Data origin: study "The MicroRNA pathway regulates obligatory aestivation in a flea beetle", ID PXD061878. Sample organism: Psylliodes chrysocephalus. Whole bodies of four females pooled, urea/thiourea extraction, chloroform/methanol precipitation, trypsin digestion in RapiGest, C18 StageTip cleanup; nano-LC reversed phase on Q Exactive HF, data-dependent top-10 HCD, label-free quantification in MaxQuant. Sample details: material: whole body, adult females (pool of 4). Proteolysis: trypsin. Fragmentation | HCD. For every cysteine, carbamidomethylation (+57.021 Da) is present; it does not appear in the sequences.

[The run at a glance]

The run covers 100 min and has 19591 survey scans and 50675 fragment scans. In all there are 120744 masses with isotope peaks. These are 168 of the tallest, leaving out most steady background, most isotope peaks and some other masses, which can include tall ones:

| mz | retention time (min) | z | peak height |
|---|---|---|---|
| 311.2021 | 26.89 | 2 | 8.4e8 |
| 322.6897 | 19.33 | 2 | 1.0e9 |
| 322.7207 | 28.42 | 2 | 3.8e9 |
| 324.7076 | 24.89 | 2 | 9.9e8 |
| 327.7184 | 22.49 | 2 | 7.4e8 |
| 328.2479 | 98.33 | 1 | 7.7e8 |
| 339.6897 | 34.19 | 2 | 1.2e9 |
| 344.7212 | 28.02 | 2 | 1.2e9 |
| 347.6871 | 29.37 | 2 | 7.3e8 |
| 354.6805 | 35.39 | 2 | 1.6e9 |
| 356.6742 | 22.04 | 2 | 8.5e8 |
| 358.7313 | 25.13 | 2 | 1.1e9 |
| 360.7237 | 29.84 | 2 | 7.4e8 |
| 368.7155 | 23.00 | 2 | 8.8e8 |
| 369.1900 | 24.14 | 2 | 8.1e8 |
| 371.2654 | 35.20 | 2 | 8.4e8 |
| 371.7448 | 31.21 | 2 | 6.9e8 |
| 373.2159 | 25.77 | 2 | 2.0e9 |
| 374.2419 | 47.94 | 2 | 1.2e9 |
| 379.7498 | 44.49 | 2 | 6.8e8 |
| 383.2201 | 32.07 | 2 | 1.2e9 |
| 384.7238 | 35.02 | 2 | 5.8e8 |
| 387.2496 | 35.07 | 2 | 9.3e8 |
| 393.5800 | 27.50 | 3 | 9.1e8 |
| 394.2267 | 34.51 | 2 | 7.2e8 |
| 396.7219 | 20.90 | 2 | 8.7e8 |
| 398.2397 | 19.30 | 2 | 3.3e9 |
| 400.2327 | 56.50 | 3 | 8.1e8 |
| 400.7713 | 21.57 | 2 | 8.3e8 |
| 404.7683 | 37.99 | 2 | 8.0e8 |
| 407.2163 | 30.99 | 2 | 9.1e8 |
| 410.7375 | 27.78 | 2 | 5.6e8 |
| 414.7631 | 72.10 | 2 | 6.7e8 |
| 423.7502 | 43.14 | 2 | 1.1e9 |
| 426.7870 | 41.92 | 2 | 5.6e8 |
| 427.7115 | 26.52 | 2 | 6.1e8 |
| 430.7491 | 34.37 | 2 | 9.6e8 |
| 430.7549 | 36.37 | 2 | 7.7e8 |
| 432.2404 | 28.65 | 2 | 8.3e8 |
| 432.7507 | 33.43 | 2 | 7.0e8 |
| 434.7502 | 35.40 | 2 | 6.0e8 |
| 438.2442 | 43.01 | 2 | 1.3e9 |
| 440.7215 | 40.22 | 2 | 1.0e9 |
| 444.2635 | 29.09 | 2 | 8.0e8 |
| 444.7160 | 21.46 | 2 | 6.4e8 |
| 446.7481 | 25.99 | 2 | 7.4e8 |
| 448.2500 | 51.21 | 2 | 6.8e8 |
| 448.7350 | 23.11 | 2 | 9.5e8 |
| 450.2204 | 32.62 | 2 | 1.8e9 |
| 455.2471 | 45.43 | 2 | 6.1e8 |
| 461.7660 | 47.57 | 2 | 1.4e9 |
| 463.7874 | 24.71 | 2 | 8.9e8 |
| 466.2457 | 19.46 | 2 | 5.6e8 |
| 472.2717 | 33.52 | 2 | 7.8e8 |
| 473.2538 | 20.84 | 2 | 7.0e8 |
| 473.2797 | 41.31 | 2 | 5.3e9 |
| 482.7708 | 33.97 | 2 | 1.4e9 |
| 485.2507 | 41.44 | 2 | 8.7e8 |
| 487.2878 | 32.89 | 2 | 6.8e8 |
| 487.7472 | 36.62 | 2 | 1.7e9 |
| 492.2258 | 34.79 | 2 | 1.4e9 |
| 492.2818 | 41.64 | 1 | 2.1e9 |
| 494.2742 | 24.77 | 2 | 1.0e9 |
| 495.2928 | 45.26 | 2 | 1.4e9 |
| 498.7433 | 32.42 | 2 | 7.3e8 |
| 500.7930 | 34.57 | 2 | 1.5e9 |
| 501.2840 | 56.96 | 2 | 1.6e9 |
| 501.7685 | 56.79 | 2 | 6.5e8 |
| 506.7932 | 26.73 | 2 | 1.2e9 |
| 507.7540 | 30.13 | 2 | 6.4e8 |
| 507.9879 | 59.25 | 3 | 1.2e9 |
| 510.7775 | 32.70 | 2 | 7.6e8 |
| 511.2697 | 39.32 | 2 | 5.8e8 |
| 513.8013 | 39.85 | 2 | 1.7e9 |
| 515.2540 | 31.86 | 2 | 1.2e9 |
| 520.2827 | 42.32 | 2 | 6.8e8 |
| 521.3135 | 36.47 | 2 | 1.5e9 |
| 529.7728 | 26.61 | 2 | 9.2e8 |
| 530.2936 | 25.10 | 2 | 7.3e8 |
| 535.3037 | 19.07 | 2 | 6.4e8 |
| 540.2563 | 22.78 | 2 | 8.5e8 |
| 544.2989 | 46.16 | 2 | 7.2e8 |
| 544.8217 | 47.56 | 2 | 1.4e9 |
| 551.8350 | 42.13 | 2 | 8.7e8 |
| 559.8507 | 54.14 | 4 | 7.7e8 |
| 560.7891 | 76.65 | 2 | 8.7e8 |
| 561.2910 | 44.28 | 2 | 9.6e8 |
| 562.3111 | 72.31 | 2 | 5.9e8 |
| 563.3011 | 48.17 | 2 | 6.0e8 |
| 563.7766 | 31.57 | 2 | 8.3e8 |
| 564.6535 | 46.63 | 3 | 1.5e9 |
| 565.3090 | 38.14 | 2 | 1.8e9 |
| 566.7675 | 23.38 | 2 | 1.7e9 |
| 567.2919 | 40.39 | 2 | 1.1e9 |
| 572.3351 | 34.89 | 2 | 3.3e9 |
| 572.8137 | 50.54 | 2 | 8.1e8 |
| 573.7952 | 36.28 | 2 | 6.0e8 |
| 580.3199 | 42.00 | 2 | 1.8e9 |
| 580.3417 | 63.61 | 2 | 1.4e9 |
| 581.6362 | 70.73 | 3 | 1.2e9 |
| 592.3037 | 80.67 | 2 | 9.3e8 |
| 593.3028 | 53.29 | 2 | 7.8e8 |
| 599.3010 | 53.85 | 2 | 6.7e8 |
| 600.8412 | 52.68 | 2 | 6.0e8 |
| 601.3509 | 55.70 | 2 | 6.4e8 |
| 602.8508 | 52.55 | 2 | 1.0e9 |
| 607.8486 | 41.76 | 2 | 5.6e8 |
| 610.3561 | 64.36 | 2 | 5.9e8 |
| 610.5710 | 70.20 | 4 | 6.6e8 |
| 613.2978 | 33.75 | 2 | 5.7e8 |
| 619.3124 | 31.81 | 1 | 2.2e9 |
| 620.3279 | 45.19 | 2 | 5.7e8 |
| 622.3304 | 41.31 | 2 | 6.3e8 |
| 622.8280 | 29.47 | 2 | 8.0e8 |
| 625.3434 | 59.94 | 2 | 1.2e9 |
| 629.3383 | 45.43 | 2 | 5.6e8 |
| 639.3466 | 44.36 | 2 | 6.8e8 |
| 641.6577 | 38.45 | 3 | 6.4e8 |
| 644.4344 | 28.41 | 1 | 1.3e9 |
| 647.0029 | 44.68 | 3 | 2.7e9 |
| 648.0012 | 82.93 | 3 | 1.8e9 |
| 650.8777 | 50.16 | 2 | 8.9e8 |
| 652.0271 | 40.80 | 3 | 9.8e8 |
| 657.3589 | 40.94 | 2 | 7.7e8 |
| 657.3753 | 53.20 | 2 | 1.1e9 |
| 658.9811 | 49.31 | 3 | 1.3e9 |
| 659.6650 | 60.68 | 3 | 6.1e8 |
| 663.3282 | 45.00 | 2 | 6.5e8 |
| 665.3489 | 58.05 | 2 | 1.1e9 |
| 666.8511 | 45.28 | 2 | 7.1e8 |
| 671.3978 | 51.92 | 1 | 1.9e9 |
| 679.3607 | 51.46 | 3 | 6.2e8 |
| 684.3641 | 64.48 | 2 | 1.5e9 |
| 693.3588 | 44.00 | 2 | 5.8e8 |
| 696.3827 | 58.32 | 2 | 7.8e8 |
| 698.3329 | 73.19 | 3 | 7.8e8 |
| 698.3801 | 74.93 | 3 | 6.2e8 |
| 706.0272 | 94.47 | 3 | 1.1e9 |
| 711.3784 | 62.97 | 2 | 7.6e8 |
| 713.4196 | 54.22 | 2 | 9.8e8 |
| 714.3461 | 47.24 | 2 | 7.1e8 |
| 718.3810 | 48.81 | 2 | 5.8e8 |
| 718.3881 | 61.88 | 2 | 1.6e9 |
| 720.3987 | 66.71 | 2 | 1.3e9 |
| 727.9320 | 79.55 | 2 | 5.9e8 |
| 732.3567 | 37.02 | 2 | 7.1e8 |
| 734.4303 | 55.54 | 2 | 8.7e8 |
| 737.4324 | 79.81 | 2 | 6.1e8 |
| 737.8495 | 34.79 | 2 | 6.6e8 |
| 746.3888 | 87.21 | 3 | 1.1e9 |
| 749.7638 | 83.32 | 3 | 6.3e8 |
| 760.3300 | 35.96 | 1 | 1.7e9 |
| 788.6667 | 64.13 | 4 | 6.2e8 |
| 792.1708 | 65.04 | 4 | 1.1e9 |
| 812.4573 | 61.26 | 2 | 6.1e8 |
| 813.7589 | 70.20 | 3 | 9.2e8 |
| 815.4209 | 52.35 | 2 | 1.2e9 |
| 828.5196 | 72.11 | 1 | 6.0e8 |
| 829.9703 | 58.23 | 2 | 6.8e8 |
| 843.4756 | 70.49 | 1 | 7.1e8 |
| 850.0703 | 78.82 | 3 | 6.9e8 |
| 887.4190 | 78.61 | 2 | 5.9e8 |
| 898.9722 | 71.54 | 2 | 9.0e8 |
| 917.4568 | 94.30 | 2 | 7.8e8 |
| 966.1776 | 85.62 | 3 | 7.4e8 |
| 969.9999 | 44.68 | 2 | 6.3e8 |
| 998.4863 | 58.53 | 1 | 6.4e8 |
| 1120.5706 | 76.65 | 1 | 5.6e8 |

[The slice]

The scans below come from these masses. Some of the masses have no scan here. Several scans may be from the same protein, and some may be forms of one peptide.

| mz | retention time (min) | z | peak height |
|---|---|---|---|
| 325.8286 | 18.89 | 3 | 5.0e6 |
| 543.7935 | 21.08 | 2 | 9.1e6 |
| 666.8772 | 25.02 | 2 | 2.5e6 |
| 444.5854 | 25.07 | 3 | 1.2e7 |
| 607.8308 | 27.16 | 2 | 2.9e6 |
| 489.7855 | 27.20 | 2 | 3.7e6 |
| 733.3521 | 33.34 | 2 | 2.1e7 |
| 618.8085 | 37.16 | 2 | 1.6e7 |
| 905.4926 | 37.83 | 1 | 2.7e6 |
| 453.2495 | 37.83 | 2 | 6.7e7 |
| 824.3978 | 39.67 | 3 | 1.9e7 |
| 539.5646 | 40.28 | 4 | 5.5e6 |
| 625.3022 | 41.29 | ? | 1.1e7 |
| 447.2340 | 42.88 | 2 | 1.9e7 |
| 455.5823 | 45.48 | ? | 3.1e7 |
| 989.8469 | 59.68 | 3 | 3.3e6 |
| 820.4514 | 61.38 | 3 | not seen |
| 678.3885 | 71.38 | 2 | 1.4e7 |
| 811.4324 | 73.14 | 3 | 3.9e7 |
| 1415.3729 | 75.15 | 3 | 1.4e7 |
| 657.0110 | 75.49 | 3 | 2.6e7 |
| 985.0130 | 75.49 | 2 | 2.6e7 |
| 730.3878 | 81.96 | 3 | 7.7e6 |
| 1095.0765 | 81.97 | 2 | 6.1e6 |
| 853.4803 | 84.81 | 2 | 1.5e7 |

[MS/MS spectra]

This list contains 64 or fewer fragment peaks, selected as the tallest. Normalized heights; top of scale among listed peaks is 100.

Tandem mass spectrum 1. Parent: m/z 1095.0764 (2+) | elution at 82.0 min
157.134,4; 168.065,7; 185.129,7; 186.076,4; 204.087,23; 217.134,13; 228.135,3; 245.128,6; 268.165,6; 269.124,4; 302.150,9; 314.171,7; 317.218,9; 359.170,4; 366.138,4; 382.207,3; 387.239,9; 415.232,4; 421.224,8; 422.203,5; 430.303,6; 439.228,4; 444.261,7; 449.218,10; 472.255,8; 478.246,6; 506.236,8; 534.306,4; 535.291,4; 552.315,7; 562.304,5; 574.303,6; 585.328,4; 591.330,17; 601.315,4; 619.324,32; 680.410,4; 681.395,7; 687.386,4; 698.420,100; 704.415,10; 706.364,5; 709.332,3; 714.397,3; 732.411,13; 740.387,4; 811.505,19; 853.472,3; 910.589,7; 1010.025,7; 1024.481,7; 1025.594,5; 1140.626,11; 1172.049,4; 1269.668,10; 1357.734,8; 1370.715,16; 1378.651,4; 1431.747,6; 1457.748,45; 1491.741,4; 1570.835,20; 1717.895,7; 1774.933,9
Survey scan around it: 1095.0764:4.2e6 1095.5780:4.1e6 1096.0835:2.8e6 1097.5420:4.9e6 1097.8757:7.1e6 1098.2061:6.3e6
Annotated peaks: y3 (317.22); y4 (430.30); y7 (698.42); y8 (811.51); y10 (1025.59); y11 (1140.63); y12 (1269.67); y13 (1370.72); y14 (1457.75); y15 (1570.84); y16 (1717.90); y17 (1774.93); y19^2 (1010.03); b3 (268.17); b4 (415.23); b5 (472.26); b6 (619.32); b7 (732.41); b13 (1378.65); b14 (1491.74); y7-17 (681.40); y11-17^2 (562.30); b6-18 (601.32); b7-18 (714.40); a4 (387.24); a5 (444.26); a6 (591.33); a7 (704.42); internal-PF-28 (217.13); internal-NL (228.14); internal-PF (245.13); internal-PGN (269.12); internal-GPF (302.15); internal-GPFG (359.17); internal-LPGN (382.21); internal-PGNLG (439.23); internal-PFGF (449.22); internal-PGNLGI (552.32)
Assignment: LGPFGFISTEDDVLPGNLGIK (prob. 99%)

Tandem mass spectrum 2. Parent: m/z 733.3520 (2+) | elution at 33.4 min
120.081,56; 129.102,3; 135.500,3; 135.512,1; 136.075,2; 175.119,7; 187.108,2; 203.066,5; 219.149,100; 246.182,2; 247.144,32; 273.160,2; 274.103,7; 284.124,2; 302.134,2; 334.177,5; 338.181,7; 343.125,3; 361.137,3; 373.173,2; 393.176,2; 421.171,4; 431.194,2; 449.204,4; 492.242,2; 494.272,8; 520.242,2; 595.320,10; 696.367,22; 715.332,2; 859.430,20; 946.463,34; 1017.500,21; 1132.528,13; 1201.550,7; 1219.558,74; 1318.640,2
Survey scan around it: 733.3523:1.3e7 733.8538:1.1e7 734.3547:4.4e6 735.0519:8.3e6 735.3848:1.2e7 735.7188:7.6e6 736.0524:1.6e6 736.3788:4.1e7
Annotated peaks: y1 (175.12); y2 (338.18); y4 (494.27); y5 (595.32); y6 (696.37); y7 (859.43); y8 (946.46); y9 (1017.50); y10 (1132.53); y11 (1219.56); b2 (247.14); b3 (334.18); b4 (449.20); b5 (520.24); y11-18 (1201.55); b4-18 (431.19); a2 (219.15); a5 (492.24); internal-VS (187.11); internal-SD (203.07); internal-SDA (274.10); internal-VSD-18 (284.12); internal-VSD (302.13); internal-SDAS (361.14); internal-VSDA (373.17); F immonium (120.08); Y immonium (136.08)
Assignment: FVSDASYTTGVYR (prob. 99%)

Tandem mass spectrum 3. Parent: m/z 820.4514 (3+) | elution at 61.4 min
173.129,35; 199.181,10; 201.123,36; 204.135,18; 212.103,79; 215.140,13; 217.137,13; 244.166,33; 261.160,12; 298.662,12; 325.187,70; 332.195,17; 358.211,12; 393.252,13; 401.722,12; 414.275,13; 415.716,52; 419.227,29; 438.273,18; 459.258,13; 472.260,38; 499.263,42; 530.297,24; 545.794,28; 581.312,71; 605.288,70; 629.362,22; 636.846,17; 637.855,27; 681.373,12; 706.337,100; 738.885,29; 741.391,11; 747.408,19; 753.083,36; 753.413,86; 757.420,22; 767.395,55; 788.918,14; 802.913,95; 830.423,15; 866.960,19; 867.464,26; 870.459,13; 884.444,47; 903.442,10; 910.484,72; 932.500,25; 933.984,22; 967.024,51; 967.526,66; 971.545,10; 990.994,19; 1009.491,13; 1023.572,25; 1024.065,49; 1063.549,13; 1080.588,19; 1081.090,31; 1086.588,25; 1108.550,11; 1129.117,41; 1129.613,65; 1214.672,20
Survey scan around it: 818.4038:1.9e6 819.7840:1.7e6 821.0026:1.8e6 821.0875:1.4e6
Annotated peaks: y2 (244.17); y3 (358.21); y4 (459.26); y5 (530.30); y6 (629.36); y7 (757.42); y9 (971.55); y10 (1086.59); y11 (1214.67); y15^2 (866.96); y16^2 (910.48); y17^2 (967.02); y18^2 (1023.57); y19^2 (1080.59); y20^2 (1129.12); y20^3 (753.08); b2 (201.12); b8-18 (870.46); a2 (173.13); internal-PNL (325.19); internal-PNLL (438.27); y20^3 iso1 (753.41); y15^2 iso1 (867.46); y17^2 iso1 (967.53); y18^2 iso1 (1024.07); y19^2 iso1 (1081.09); y20^2 iso1 (1129.61)
Assignment: VTPNLLSYQNIKDTLQVATNPK picked at isotope +2 (prob. 98%)

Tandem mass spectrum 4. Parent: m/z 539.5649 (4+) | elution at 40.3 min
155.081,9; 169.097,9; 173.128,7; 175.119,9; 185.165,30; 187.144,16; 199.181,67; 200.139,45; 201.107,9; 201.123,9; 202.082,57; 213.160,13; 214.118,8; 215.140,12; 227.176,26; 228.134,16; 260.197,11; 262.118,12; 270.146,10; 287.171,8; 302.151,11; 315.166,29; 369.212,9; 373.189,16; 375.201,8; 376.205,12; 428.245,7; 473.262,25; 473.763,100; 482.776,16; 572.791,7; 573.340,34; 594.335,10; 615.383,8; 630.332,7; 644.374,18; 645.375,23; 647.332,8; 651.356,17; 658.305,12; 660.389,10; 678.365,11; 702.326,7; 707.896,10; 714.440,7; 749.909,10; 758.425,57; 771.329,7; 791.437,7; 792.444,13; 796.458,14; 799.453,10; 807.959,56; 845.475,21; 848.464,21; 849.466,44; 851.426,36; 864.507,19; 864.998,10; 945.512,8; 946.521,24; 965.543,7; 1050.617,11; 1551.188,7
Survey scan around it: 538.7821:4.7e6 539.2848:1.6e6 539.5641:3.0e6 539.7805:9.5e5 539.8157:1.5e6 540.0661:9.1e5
Annotated peaks: y2 (260.20); y3^2 (187.14); y11^2 (594.34); y12^2 (651.36); y13^2 (707.90); y14^2 (758.43); y15^2 (807.96); y16^2 (864.51); b2 (227.18); y14-17^2 (749.91); y15-17^2 (799.45); a2 (199.18); internal-LSN (315.17)
Assignment: ILSNIVTLNHGGQIQGHLLK (prob. 99%)

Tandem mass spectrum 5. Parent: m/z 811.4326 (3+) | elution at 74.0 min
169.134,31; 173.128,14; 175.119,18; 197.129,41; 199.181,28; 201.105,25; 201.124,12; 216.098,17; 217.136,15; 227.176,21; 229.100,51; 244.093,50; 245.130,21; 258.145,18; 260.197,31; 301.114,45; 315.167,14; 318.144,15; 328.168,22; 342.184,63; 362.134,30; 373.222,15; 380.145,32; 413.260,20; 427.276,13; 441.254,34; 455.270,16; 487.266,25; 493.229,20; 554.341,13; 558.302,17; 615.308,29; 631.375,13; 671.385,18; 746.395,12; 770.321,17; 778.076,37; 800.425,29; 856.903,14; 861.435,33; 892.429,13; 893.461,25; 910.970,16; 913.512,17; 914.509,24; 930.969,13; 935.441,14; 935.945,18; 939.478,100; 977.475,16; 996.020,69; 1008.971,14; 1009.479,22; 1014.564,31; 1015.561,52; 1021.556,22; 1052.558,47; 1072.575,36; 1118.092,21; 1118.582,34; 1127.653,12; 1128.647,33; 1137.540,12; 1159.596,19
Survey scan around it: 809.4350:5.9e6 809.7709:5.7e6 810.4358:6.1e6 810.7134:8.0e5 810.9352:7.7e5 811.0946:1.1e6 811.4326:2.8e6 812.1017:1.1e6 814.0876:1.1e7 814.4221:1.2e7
Annotated peaks: y2 (260.20); y6 (746.40); y7 (893.46); y8 (1021.56); y14^2 (861.44); y15^2 (910.97); y16^2 (939.48); y17^2 (996.02); y18^2 (1052.56); y19^2 (1118.09); y20^3 (778.08); b2 (197.13); b3 (328.17); b4 (441.25); b5 (554.34); y16-17^2 (930.97); a2 (169.13); a4 (413.26); internal-PML (342.18); internal-PMLI (455.27)
Assignment: VPMLIGVNSEEQLKFDLEELK picked at isotope +1 (prob. 99%)

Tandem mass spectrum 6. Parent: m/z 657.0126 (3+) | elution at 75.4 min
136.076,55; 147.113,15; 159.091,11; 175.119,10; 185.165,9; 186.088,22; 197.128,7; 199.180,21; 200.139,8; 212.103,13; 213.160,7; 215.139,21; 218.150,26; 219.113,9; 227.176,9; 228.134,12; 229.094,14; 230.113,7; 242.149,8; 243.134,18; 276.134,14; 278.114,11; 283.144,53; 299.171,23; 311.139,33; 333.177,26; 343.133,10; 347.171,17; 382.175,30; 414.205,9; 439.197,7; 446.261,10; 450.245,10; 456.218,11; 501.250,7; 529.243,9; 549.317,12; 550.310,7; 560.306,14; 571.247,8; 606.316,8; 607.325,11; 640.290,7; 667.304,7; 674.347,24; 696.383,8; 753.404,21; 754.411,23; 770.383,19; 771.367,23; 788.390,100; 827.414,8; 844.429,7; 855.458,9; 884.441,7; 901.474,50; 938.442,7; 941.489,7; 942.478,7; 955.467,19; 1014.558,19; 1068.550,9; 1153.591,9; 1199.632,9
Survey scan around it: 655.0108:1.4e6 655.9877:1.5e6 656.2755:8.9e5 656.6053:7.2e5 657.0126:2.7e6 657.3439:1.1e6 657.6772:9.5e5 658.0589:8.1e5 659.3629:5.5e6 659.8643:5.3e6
Annotated peaks: y1 (147.11); y2 (218.15); y3 (333.18); y4 (446.26); y5 (560.31); y6 (674.35); y7 (788.39); y8 (901.47); y9 (1014.56); y11 (1199.63); b2 (311.14); b3 (382.18); b4 (529.24); b6 (770.38); b7 (827.41); b8 (955.47); b9 (1068.55); y2-18 (200.14); y7-17 (771.37); y8-17 (884.44); b8-17 (938.44); a2 (283.14); a4 (501.25); internal-GQ (186.09); internal-LI-28 (199.18); internal-FA (219.11); internal-LI (227.18); internal-IN (228.13); internal-NN (229.09); internal-QL (242.15); internal-FQ (276.13); internal-QLG (299.17); internal-AFQ (347.17); internal-INNN (456.22); Y immonium (136.08)
Assignment: YFAFQLGQLINNNIDAK (prob. 99%)

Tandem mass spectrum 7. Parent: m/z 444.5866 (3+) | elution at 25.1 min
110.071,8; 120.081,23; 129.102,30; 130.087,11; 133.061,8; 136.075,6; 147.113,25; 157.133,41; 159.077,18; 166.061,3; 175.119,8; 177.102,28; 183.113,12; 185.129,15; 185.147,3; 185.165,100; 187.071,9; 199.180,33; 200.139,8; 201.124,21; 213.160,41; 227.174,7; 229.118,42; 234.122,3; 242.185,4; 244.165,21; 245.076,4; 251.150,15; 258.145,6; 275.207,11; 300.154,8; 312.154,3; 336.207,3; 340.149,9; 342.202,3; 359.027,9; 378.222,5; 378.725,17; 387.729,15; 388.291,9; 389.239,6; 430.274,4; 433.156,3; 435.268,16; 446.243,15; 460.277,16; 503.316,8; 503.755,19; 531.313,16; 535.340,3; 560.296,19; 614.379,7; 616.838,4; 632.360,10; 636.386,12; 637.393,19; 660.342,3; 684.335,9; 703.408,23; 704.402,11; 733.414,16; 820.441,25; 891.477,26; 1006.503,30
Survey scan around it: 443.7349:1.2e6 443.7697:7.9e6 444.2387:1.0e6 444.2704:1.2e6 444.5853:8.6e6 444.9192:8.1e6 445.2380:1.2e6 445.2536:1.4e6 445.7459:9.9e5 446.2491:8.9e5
Annotated peaks: y1 (147.11); y2 (275.21); y3 (388.29); y4 (503.32); y5 (632.36); y6 (733.41); y7 (820.44); y8 (891.48); y8^2 (446.24); y9 (1006.50); y9^2 (503.76); y10^2 (560.30); y11^2 (616.84); b2 (213.16); y1-18 (129.10); y1-17 (130.09); a2 (185.17); internal-LDA (300.15); internal-LLD (342.20); internal-STED (433.16)
Assignment: VLLDASTEDIKK (prob. 99%)

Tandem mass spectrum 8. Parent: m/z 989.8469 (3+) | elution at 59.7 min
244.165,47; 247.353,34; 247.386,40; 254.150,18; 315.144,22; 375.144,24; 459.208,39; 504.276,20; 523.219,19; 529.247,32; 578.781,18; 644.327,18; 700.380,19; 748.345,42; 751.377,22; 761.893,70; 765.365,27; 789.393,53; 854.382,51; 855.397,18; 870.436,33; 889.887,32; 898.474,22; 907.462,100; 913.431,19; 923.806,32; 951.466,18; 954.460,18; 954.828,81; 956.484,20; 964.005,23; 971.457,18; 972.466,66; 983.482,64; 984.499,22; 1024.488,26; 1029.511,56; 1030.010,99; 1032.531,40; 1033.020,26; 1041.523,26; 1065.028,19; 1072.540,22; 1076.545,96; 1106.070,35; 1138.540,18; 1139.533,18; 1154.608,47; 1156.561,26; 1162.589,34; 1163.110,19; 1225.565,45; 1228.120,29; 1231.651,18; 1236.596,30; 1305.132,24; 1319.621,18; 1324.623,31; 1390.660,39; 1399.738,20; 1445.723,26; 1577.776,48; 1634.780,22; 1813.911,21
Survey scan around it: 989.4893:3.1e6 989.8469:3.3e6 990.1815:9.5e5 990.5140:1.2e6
Annotated peaks: y7 (748.35); y12 (1231.65); y15^2 (761.89); y18 (1813.91); y18^2 (907.46); y19^2 (964.01); y20^2 (1032.53); y21^2 (1106.07); b8 (1041.52); b9 (1154.61)
Assignment: VIWQMVFHIPGHPGHGSLLLENTAGEK (prob. 40%)

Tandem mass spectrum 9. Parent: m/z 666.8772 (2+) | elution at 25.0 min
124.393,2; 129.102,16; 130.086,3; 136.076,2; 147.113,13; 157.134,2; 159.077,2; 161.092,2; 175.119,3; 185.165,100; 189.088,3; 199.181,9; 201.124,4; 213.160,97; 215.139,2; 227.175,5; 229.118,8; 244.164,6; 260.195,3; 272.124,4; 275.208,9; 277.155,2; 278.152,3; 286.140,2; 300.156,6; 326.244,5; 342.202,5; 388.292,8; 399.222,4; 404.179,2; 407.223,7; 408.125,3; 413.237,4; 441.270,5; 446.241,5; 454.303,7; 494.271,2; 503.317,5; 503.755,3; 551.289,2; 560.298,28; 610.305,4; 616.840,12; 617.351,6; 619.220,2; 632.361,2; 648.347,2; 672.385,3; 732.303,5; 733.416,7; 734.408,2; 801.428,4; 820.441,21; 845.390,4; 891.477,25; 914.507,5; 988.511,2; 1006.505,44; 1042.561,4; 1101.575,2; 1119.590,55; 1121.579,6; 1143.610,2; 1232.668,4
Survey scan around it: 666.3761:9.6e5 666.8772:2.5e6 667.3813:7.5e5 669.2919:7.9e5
Annotated peaks: y1 (147.11); y2 (275.21); y3 (388.29); y4 (503.32); y5 (632.36); y7 (820.44); y8 (891.48); y8^2 (446.24); y9 (1006.51); y9^2 (503.76); y10 (1119.59); y10^2 (560.30); y11 (1232.67); y11^2 (616.84); b2 (213.16); b3 (326.24); b4 (441.27); y1-18 (129.10); y1-17 (130.09); y10-18 (1101.58); y10-18^2 (551.29); a2 (185.17); internal-AS (159.08); internal-ST-28 (161.09); internal-ST (189.09); internal-LL-28 (199.18); internal-LD-28 (201.12); internal-LL (227.18); internal-LD (229.12); internal-LDA (300.16); internal-LLD (342.20); internal-LLDA (413.24)
Assignment: VLLDASTEDIKK picked at isotope +1 (prob. 99%)

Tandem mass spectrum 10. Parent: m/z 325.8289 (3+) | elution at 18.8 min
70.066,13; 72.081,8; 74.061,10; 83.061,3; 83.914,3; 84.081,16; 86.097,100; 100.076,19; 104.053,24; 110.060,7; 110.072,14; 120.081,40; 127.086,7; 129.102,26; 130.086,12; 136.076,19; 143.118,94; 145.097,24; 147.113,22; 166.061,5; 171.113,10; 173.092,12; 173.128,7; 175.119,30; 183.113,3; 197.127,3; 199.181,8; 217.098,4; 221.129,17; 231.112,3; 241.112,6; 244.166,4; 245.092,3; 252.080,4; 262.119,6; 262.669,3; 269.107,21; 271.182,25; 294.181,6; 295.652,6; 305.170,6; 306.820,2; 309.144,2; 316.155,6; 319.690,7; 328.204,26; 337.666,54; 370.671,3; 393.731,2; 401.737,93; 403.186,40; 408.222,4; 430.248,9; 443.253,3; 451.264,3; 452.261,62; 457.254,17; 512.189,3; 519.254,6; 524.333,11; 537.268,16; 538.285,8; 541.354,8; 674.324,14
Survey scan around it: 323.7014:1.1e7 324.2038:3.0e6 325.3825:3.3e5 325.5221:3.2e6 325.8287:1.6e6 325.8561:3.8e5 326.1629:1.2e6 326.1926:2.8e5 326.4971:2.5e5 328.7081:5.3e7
Annotated peaks: y1 (147.11); y1^2 (74.06); y2 (294.18); y3 (408.22); y4 (537.27); y5 (674.32); y5^2 (337.67); y6^2 (403.19); y7^3 (306.82); b2 (171.11); y1-18 (129.10); y1-17 (130.09); y4-18 (519.25); a2 (143.12); internal-MH-28 (241.11); internal-NF (262.12); internal-MH (269.11); internal-MHEN (512.19); K-17 immonium (84.08); L/I immonium (86.10); M immonium (104.05); H immonium (110.07); F immonium (120.08)
Assignment: GLMHENFK (prob. 99%)

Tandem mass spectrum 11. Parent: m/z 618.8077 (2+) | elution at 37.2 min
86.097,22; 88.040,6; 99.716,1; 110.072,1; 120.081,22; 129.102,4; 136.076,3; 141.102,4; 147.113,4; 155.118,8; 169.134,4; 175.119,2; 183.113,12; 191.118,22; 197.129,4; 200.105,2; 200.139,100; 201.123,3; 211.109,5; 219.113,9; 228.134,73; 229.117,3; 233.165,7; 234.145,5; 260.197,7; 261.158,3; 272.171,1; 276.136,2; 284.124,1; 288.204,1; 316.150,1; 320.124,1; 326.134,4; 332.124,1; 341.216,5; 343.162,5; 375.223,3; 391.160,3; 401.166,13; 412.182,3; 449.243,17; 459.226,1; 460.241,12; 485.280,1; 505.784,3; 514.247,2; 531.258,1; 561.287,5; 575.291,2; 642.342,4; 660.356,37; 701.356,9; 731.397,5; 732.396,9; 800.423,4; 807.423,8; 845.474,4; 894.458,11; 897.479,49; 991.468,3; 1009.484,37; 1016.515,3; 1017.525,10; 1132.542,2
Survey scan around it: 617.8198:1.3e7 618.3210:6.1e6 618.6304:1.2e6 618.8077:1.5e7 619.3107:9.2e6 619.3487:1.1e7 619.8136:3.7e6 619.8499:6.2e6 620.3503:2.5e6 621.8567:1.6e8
Annotated peaks: y1 (147.11); y2 (260.20); y3 (375.22); y6 (660.36); y7 (807.42); y8 (894.46); y9 (1009.48); b2 (228.13); b3 (343.16); y1-18 (129.10); y6-18 (642.34); y9-18 (991.47); b2-17 (211.11); b3-17 (326.13); b4-18 (412.18); a2 (200.14); internal-ID-28 (201.12); internal-ID (229.12); internal-IDS (316.15); internal-PTSD (401.17); internal-PTSDL (514.25); L/I immonium (86.10); D immonium (88.04); F immonium (120.08)
Assignment: NIDSFPTSDLK (prob. 99%)
Probably mixed in: LNIPVSEVNPR, 2+, precursor 619.35. Ions: y1 (175.12); y2 (272.17); b3 (341.22); y4 (485.28); y6 (701.36); y7 (800.42); y8 (897.48)

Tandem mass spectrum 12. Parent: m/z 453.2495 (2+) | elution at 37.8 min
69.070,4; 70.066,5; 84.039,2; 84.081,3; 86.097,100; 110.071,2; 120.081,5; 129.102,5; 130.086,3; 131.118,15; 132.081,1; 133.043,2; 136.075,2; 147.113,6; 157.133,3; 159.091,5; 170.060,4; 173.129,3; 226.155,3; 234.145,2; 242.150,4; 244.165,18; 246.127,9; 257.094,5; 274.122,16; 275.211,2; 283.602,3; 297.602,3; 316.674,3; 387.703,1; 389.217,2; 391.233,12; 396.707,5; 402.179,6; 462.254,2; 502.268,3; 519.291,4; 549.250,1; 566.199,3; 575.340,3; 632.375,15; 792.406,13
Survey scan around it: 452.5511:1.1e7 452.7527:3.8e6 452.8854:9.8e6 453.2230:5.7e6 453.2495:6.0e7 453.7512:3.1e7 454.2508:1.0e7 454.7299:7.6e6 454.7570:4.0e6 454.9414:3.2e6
Annotated peaks: y1 (147.11); y2 (244.17); y3 (391.23); y4 (519.29); y5 (632.38); y6 (792.41); y6^2 (396.71); b2 (274.12); y1-18 (129.10); y1-17 (130.09); y2-18 (226.16); y4-17 (502.27); a2 (246.13); internal-IQ (242.15); internal-IQF (389.22); internal-CIQ (402.18); internal-CIQF (549.25); P immonium (70.07); K-17 immonium (84.08); L/I immonium (86.10); F immonium (120.08); C(cam) immonium (133.04)
Assignment: ICIQFPK (prob. 99%)

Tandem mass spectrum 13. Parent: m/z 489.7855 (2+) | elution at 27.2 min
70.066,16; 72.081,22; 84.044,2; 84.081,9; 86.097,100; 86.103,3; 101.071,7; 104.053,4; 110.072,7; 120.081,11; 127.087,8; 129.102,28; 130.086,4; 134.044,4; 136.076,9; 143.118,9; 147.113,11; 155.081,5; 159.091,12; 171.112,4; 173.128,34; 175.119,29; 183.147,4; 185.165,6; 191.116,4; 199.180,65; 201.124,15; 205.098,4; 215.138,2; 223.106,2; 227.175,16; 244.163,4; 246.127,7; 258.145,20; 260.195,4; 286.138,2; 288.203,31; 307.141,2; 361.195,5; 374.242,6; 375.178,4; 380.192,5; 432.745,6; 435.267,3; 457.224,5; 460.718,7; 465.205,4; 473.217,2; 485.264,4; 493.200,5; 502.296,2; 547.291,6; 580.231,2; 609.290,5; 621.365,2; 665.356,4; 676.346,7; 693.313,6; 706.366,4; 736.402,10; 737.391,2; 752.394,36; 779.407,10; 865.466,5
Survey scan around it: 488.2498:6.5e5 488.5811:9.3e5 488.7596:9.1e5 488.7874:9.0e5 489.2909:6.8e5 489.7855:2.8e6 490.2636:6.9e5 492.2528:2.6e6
Annotated peaks: y1 (147.11); y2 (260.20); y3 (374.24); y4 (502.30); y5 (665.36); y6 (752.39); y7 (865.47); b2 (227.18); y1-18 (129.10); y1-17 (130.09); y4-17 (485.26); a2 (199.18); internal-SYQN (493.20); Q-17 immonium (84.04); K-17 immonium (84.08); L/I immonium (86.10); Q immonium (101.07); Y immonium (136.08)
Assignment: LLSYQNIK (prob. 99%)

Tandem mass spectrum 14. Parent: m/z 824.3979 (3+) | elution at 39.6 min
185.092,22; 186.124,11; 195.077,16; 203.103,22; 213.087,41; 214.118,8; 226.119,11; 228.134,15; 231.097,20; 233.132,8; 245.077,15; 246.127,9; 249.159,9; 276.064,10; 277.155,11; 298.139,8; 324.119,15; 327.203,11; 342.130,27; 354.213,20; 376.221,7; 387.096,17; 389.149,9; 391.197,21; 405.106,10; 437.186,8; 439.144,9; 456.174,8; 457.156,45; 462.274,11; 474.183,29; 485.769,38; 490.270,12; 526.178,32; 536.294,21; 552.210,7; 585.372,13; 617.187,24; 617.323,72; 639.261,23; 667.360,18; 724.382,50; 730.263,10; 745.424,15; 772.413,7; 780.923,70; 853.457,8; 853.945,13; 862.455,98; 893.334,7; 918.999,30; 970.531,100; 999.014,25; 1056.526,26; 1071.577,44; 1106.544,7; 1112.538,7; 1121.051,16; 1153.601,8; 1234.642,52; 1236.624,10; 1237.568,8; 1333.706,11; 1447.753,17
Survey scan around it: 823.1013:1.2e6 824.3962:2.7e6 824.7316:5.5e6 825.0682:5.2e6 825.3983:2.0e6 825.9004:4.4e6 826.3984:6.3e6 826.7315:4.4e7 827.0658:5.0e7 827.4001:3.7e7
Annotated peaks: y3 (376.22); y6 (617.32); y7 (745.42); y9 (970.53); y9^2 (485.77); y10 (1071.58); y10^2 (536.29); y11 (1234.64); y12 (1333.71); y12^2 (667.36); y13 (1447.75); y13^2 (724.38); y14^2 (780.92); y15^2 (862.46); y16^2 (919.00); y17^2 (999.01); y18^2 (1056.53); y19^2 (1121.05); b2 (231.10); y14-17^2 (772.41); y15-18^2 (853.46); y15-17^2 (853.95); y19-17^2 (1112.54); b2-18 (213.09); b3-18 (342.13); b4-18 (457.16); b5-18 (617.19); b7-18 (893.33); a2 (203.10); internal-NV-28 (186.12); internal-NV (214.12); internal-PQ (226.12); internal-LN (228.13); internal-ED (245.08); internal-LY-28 (249.16); internal-DC (276.06); internal-LY (277.16); internal-LNV (327.20); internal-PQK (354.21); internal-EDC-18 (387.10); internal-DCL (389.15); internal-YLN (391.20); internal-EDC (405.11); internal-CLY (437.19); internal-YLNV (490.27); internal-DCLY (552.21)
Assignment: ETEDCLYLNVYTPQKPGSTQK (prob. 99%)

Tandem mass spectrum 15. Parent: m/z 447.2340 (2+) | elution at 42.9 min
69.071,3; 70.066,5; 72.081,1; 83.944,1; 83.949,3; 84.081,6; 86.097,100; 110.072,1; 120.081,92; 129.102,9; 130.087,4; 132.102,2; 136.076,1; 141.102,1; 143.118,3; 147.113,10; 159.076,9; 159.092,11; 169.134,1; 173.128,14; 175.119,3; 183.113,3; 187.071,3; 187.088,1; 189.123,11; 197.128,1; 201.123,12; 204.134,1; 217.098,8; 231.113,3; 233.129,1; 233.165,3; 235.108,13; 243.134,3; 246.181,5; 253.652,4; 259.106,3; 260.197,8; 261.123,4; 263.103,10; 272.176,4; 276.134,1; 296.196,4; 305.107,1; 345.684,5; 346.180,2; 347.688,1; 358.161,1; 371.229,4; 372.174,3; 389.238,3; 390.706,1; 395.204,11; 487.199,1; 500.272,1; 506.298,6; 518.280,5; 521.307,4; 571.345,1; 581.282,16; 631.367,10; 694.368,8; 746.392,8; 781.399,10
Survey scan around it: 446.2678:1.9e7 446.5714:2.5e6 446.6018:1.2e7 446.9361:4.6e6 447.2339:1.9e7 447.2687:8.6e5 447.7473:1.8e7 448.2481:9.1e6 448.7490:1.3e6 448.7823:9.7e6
Annotated peaks: y1 (147.11); y2 (260.20); y3 (389.24); y4 (518.28); y5 (631.37); y6 (746.39); b2 (263.10); y1-18 (129.10); y1-17 (130.09); y3-18 (371.23); y4-18 (500.27); a2 (235.11); internal-LE (243.13); internal-DLE (358.16); internal-LEE (372.17); K-17 immonium (84.08); L/I immonium (86.10); F immonium (120.08)
Assignment: FDLEELK (prob. 99%)

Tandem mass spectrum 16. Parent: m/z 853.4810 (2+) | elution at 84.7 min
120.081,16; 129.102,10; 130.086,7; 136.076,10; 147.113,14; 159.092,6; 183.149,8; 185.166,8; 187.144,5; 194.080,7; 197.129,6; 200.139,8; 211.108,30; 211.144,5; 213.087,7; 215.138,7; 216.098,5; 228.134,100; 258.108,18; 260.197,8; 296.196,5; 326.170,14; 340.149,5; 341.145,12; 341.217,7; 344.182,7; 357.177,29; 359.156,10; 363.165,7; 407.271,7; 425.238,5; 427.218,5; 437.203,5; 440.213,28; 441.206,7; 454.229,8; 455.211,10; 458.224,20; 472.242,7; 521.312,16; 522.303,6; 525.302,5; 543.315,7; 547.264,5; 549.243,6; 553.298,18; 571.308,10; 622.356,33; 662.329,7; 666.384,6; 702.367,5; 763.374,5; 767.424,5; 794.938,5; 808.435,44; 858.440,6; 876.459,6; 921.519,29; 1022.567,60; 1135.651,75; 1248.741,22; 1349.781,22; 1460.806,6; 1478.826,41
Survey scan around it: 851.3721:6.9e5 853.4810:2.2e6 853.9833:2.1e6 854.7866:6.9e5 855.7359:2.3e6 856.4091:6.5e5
Annotated peaks: y1 (147.11); y2 (260.20); y4 (521.31); y5 (622.36); y6 (808.44); y7 (921.52); y8 (1022.57); y9 (1135.65); y10 (1248.74); y11 (1349.78); y12 (1478.83); b2 (228.13); b3 (357.18); b4 (458.22); b5 (571.31); y1-18 (129.10); y1-17 (130.09); y12-18 (1460.81); y13-18^2 (794.94); b2-17 (211.11); b3-17 (340.15); b4-18 (440.21); b5-18 (553.30); b6-18 (666.38); b7-18 (767.42); a2 (200.14); a5 (543.32); internal-TI-28 (187.14); internal-TI-18 (197.13); internal-TI (215.14); internal-TN (216.10); internal-QE (258.11); internal-ETI-18 (326.17); internal-QET-18 (341.15); internal-ETI (344.18); internal-QET (359.16); internal-TNF (363.17); internal-QETI (472.24); internal-WTNF (549.24); F immonium (120.08); W immonium (159.09)
Assignment: VQETILTLWTNFIK (prob. 80%); else VQETLLTLWTNFIK (prob. 20%)
Mass alone cannot separate the I and L versions.

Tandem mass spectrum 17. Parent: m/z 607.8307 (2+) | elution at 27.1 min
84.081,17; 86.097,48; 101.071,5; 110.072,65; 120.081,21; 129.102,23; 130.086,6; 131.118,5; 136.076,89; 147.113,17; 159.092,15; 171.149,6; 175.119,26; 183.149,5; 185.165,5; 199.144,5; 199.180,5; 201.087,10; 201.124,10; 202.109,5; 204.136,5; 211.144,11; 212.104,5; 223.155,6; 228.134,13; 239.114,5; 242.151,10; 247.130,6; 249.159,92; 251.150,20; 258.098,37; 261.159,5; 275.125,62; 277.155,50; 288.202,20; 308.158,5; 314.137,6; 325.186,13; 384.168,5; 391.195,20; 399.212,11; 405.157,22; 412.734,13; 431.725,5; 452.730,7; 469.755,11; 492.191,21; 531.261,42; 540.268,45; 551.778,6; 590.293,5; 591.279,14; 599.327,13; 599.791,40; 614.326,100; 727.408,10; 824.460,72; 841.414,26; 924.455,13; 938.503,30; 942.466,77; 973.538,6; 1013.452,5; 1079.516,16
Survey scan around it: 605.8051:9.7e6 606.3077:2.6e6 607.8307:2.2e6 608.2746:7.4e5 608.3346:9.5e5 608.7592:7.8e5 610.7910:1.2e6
Annotated peaks: y1 (147.11); y6 (614.33); y7 (727.41); y8 (824.46); y8^2 (412.73); y9 (938.50); y9^2 (469.76); b2 (277.16); b3 (391.20); y1-18 (129.10); y1-17 (130.09); y2-17 (201.12); a2 (249.16); internal-PL-28 (183.15); internal-PL (211.14); internal-NP (212.10); internal-LN (228.13); internal-LNP (325.19); K-17 immonium (84.08); L/I immonium (86.10); Q immonium (101.07); Y immonium (136.08)
Assignment: YLNPLPQNGAK (prob. 99%)

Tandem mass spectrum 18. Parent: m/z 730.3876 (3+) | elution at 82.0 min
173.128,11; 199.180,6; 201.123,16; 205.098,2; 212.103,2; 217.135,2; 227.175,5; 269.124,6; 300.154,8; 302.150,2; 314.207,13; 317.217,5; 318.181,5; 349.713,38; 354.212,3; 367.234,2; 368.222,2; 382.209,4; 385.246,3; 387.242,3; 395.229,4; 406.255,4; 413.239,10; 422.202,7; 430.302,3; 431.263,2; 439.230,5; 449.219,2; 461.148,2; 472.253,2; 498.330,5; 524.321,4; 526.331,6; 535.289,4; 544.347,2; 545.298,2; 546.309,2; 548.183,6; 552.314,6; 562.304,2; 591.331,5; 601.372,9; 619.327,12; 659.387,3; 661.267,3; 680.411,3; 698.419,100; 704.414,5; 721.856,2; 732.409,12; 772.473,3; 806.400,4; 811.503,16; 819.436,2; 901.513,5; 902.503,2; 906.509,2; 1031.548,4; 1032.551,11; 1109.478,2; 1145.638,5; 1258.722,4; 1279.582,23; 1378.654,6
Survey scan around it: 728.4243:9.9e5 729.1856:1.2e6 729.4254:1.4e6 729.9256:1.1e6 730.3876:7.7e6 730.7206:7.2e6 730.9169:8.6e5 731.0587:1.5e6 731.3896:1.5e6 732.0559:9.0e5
The same neutral mass as scan 1, in a different charge state and at about the same time. The peaks in common include that scan's b5, b6, b7, b13, y3, y4, y7 and y8.
Annotated peaks: y3 (317.22); y4 (430.30); y5 (544.35); y6 (601.37); y7 (698.42); y7^2 (349.71); y8 (811.50); y8^2 (406.26); b5 (472.25); b6 (619.33); b7 (732.41); b8 (819.44); b12 (1279.58); b13 (1378.65); y11-17^2 (562.30); a6 (591.33); a7 (704.41); internal-IS-28 (173.13); internal-IS (201.12); internal-FG (205.10); internal-PGN (269.12); internal-GPF (302.15); internal-GFI (318.18); internal-VLPG (367.23); internal-LPGN (382.21); internal-PGNLG (439.23); internal-PFGF (449.22); internal-TEDD (461.15); internal-PGNLGI (552.31)
Assignment: LGPFGFISTEDDVLPGNLGIK (prob. 99%)

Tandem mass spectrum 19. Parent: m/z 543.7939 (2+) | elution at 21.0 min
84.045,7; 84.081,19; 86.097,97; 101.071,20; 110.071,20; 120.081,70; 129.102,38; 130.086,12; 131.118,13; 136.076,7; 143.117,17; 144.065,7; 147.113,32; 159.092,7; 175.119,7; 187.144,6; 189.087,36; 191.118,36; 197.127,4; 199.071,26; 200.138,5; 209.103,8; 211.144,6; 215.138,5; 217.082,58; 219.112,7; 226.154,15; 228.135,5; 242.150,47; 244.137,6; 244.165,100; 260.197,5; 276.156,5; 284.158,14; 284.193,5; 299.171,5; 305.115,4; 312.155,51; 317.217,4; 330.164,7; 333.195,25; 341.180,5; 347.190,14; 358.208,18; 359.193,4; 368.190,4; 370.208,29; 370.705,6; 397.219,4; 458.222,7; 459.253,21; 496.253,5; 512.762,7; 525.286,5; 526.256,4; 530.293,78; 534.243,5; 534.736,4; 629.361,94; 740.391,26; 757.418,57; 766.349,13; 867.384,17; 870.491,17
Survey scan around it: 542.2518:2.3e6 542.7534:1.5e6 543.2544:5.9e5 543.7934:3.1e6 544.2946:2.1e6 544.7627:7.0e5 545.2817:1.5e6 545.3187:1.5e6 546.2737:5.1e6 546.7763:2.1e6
Annotated peaks: y1 (147.11); y2 (244.17); y3 (358.21); y4 (459.25); y5 (530.29); y6 (629.36); y7 (757.42); y8 (870.49); b2 (217.08); b3 (330.16); b4 (458.22); y1-18 (129.10); y1-17 (130.09); y2-18 (226.15); y3-17 (341.18); y7-17 (740.39); y7-18^2 (370.21); y7-17^2 (370.71); b2-18 (199.07); b3-18 (312.16); a2 (189.09); internal-TL-28 (187.14); internal-TL-18 (197.13); internal-QV-28 (200.14); internal-TL (215.14); internal-QV (228.14); internal-LQ (242.15); internal-QVA (299.17); Q-17 immonium (84.05); K-17 immonium (84.08); L/I immonium (86.10); Q immonium (101.07)
Assignment: DTLQVATNPK (prob. 99%)

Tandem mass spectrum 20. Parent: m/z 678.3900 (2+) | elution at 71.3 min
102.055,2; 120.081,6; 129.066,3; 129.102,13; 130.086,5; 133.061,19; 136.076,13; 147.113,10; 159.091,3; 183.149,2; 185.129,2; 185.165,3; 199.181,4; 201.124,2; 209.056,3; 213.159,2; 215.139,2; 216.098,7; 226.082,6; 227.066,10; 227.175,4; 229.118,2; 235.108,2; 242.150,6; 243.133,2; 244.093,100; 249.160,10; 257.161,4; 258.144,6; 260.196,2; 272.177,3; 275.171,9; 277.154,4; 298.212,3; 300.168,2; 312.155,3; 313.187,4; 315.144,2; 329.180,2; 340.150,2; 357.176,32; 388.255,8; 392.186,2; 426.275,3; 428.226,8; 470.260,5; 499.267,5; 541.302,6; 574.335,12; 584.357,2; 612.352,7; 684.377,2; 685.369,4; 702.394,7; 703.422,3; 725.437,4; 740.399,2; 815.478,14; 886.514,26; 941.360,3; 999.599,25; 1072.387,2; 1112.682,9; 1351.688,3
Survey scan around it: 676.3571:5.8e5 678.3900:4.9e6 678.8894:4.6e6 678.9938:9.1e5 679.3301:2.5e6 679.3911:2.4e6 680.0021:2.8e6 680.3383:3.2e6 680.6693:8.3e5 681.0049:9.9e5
Annotated peaks: y1 (147.11); y2 (275.17); y3 (388.26); y4 (574.34); y5 (702.39); y6 (815.48); y7 (886.51); y8 (999.60); y9 (1112.68); b2 (244.09); b3 (357.18); b4 (470.26); b5 (541.30); y1-18 (129.10); y1-17 (130.09); y2-18 (257.16); y2-17 (258.14); y5-17 (685.37); b2-18 (226.08); b2-17 (227.07); b3-17 (340.15); a2 (216.10); a3 (329.18); internal-LA (185.13); internal-IL-28 (199.18); internal-IL (227.18); internal-QI (242.15); internal-WI-28 (272.18); internal-ILA (298.21); internal-WI (300.17); internal-ALQ (313.19); internal-QW (315.14); internal-LQW (428.23); internal-ALQW (499.27); W immonium (159.09)
Assignment: DQILALQWIQK (prob. 99%)

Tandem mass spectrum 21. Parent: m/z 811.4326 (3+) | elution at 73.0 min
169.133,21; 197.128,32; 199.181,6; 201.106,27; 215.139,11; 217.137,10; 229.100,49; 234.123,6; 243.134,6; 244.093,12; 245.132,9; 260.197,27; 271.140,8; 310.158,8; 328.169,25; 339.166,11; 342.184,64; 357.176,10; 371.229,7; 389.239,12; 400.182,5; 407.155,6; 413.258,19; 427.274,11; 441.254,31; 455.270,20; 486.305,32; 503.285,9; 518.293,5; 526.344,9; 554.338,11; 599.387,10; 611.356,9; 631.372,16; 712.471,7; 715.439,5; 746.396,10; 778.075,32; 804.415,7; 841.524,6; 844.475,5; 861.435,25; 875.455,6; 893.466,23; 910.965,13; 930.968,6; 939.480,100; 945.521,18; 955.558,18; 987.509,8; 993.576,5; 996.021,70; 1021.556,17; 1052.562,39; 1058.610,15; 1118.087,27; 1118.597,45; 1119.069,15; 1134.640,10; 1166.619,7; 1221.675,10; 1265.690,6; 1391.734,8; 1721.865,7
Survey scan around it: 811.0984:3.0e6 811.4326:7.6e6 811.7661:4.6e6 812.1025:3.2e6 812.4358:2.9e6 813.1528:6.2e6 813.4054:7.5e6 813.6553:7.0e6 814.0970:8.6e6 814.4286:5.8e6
Annotated peaks: y2 (260.20); y3 (389.24); y5 (631.37); y6 (746.40); y7 (893.47); y8 (1021.56); y9 (1134.64); y11 (1391.73); y13^2 (804.42); y14 (1721.87); y14^2 (861.44); y15^2 (910.97); y16^2 (939.48); y17^2 (996.02); y18^2 (1052.56); y19^2 (1118.09); y20^2 (1166.62); y20^3 (778.08); b2 (197.13); b3 (328.17); b4 (441.25); b5 (554.34); b6 (611.36); y3-18 (371.23); y7-18 (875.46); y16-17^2 (930.97); y17-17^2 (987.51); b3-18 (310.16); a2 (169.13); a4 (413.26); a5 (526.34); internal-PM-28 (201.11); internal-LE-28 (215.14); internal-ML-28 (217.14); internal-PM (229.10); internal-LE (243.13); internal-ML (245.13); internal-GVN (271.14); internal-PML (342.18); internal-PMLI (455.27); y19^2 iso1 (1118.60)
Assignment: VPMLIGVNSEEQLKFDLEELK picked at isotope +1 (prob. 99%)

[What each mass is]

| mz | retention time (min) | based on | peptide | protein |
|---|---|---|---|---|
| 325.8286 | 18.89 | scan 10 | GLMHENFK | Carboxylic ester hydrolase (A0A9P0GAY5) |
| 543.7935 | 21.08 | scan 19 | DTLQVATNPK | Carboxylic ester hydrolase (A0A9P0GAY5) |
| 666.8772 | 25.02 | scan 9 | VLLDASTEDIKK picked at isotope +1 | Carboxylic ester hydrolase (A0A9P0GAY5) |
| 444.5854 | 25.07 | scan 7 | VLLDASTEDIKK | Carboxylic ester hydrolase (A0A9P0GAY5) |
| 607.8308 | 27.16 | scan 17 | YLNPLPQNGAK | Carboxylic ester hydrolase (A0A9P0GAY5) |
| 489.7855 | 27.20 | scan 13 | LLSYQNIK | Carboxylic ester hydrolase (A0A9P0GAY5) |
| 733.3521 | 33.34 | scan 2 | FVSDASYTTGVYR | Carboxylic ester hydrolase (A0A9P0GAY5) |
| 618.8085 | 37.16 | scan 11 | NIDSFPTSDLK | Carboxylic ester hydrolase (A0A9P0GAY5) |
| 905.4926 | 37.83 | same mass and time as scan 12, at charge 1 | ICIQFPK | Carboxylic ester hydrolase (A0A9P0GAY5) |
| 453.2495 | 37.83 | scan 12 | ICIQFPK | Carboxylic ester hydrolase (A0A9P0GAY5) |
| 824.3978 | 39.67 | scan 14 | ETEDCLYLNVYTPQKPGSTQK | Carboxylic ester hydrolase (A0A9P0GAY5) |
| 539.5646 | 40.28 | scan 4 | ILSNIVTLNHGGQIQGHLLK | Carboxylic ester hydrolase (A0A9P0GAY5) |
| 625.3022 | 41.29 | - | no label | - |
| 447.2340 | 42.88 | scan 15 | FDLEELK | Carboxylic ester hydrolase (A0A9P0GAY5) |
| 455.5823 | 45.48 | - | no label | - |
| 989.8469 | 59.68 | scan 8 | VIWQMVFHIPGHPGHGSLLLENTAGEK (only a guess) | - |
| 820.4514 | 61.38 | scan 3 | VTPNLLSYQNIKDTLQVATNPK picked at isotope +2 | Carboxylic ester hydrolase (A0A9P0GAY5) |
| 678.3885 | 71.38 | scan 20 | DQILALQWIQK | Carboxylic ester hydrolase (A0A9P0GAY5) |
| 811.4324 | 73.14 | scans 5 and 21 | VPMLIGVNSEEQLKFDLEELK picked at isotope +1 | Carboxylic ester hydrolase (A0A9P0GAY5) |
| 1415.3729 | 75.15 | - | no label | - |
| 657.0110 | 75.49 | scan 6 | YFAFQLGQLINNNIDAK | Carboxylic ester hydrolase (A0A9P0GAY5) |
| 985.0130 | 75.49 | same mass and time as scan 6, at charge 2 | YFAFQLGQLINNNIDAK | Carboxylic ester hydrolase (A0A9P0GAY5) |
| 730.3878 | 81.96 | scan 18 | LGPFGFISTEDDVLPGNLGIK | Carboxylic ester hydrolase (A0A9P0GAY5) |
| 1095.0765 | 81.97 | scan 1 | LGPFGFISTEDDVLPGNLGIK | Carboxylic ester hydrolase (A0A9P0GAY5) |
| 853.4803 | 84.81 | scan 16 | VQETILTLWTNFIK (I or L uncertain) | Carboxylic ester hydrolase (A0A9P0GAY5) |

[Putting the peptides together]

- Scans 1, 2, 3, 4, 5, 6, 7, 9, 10, 11, 12, 13, 14, 15, 16, 17, 18, 19, 20 and 21: 17 peptides of Carboxylic ester hydrolase (PSYICH_LOCUS5101, A0A9P0GAY5). These scans cover residues 25-44, 90-96, 101-121, 163-194, 253-269, 278-289, 325-332, 339-359, 410-422, 471-506 and 510-531 of its 551 residues.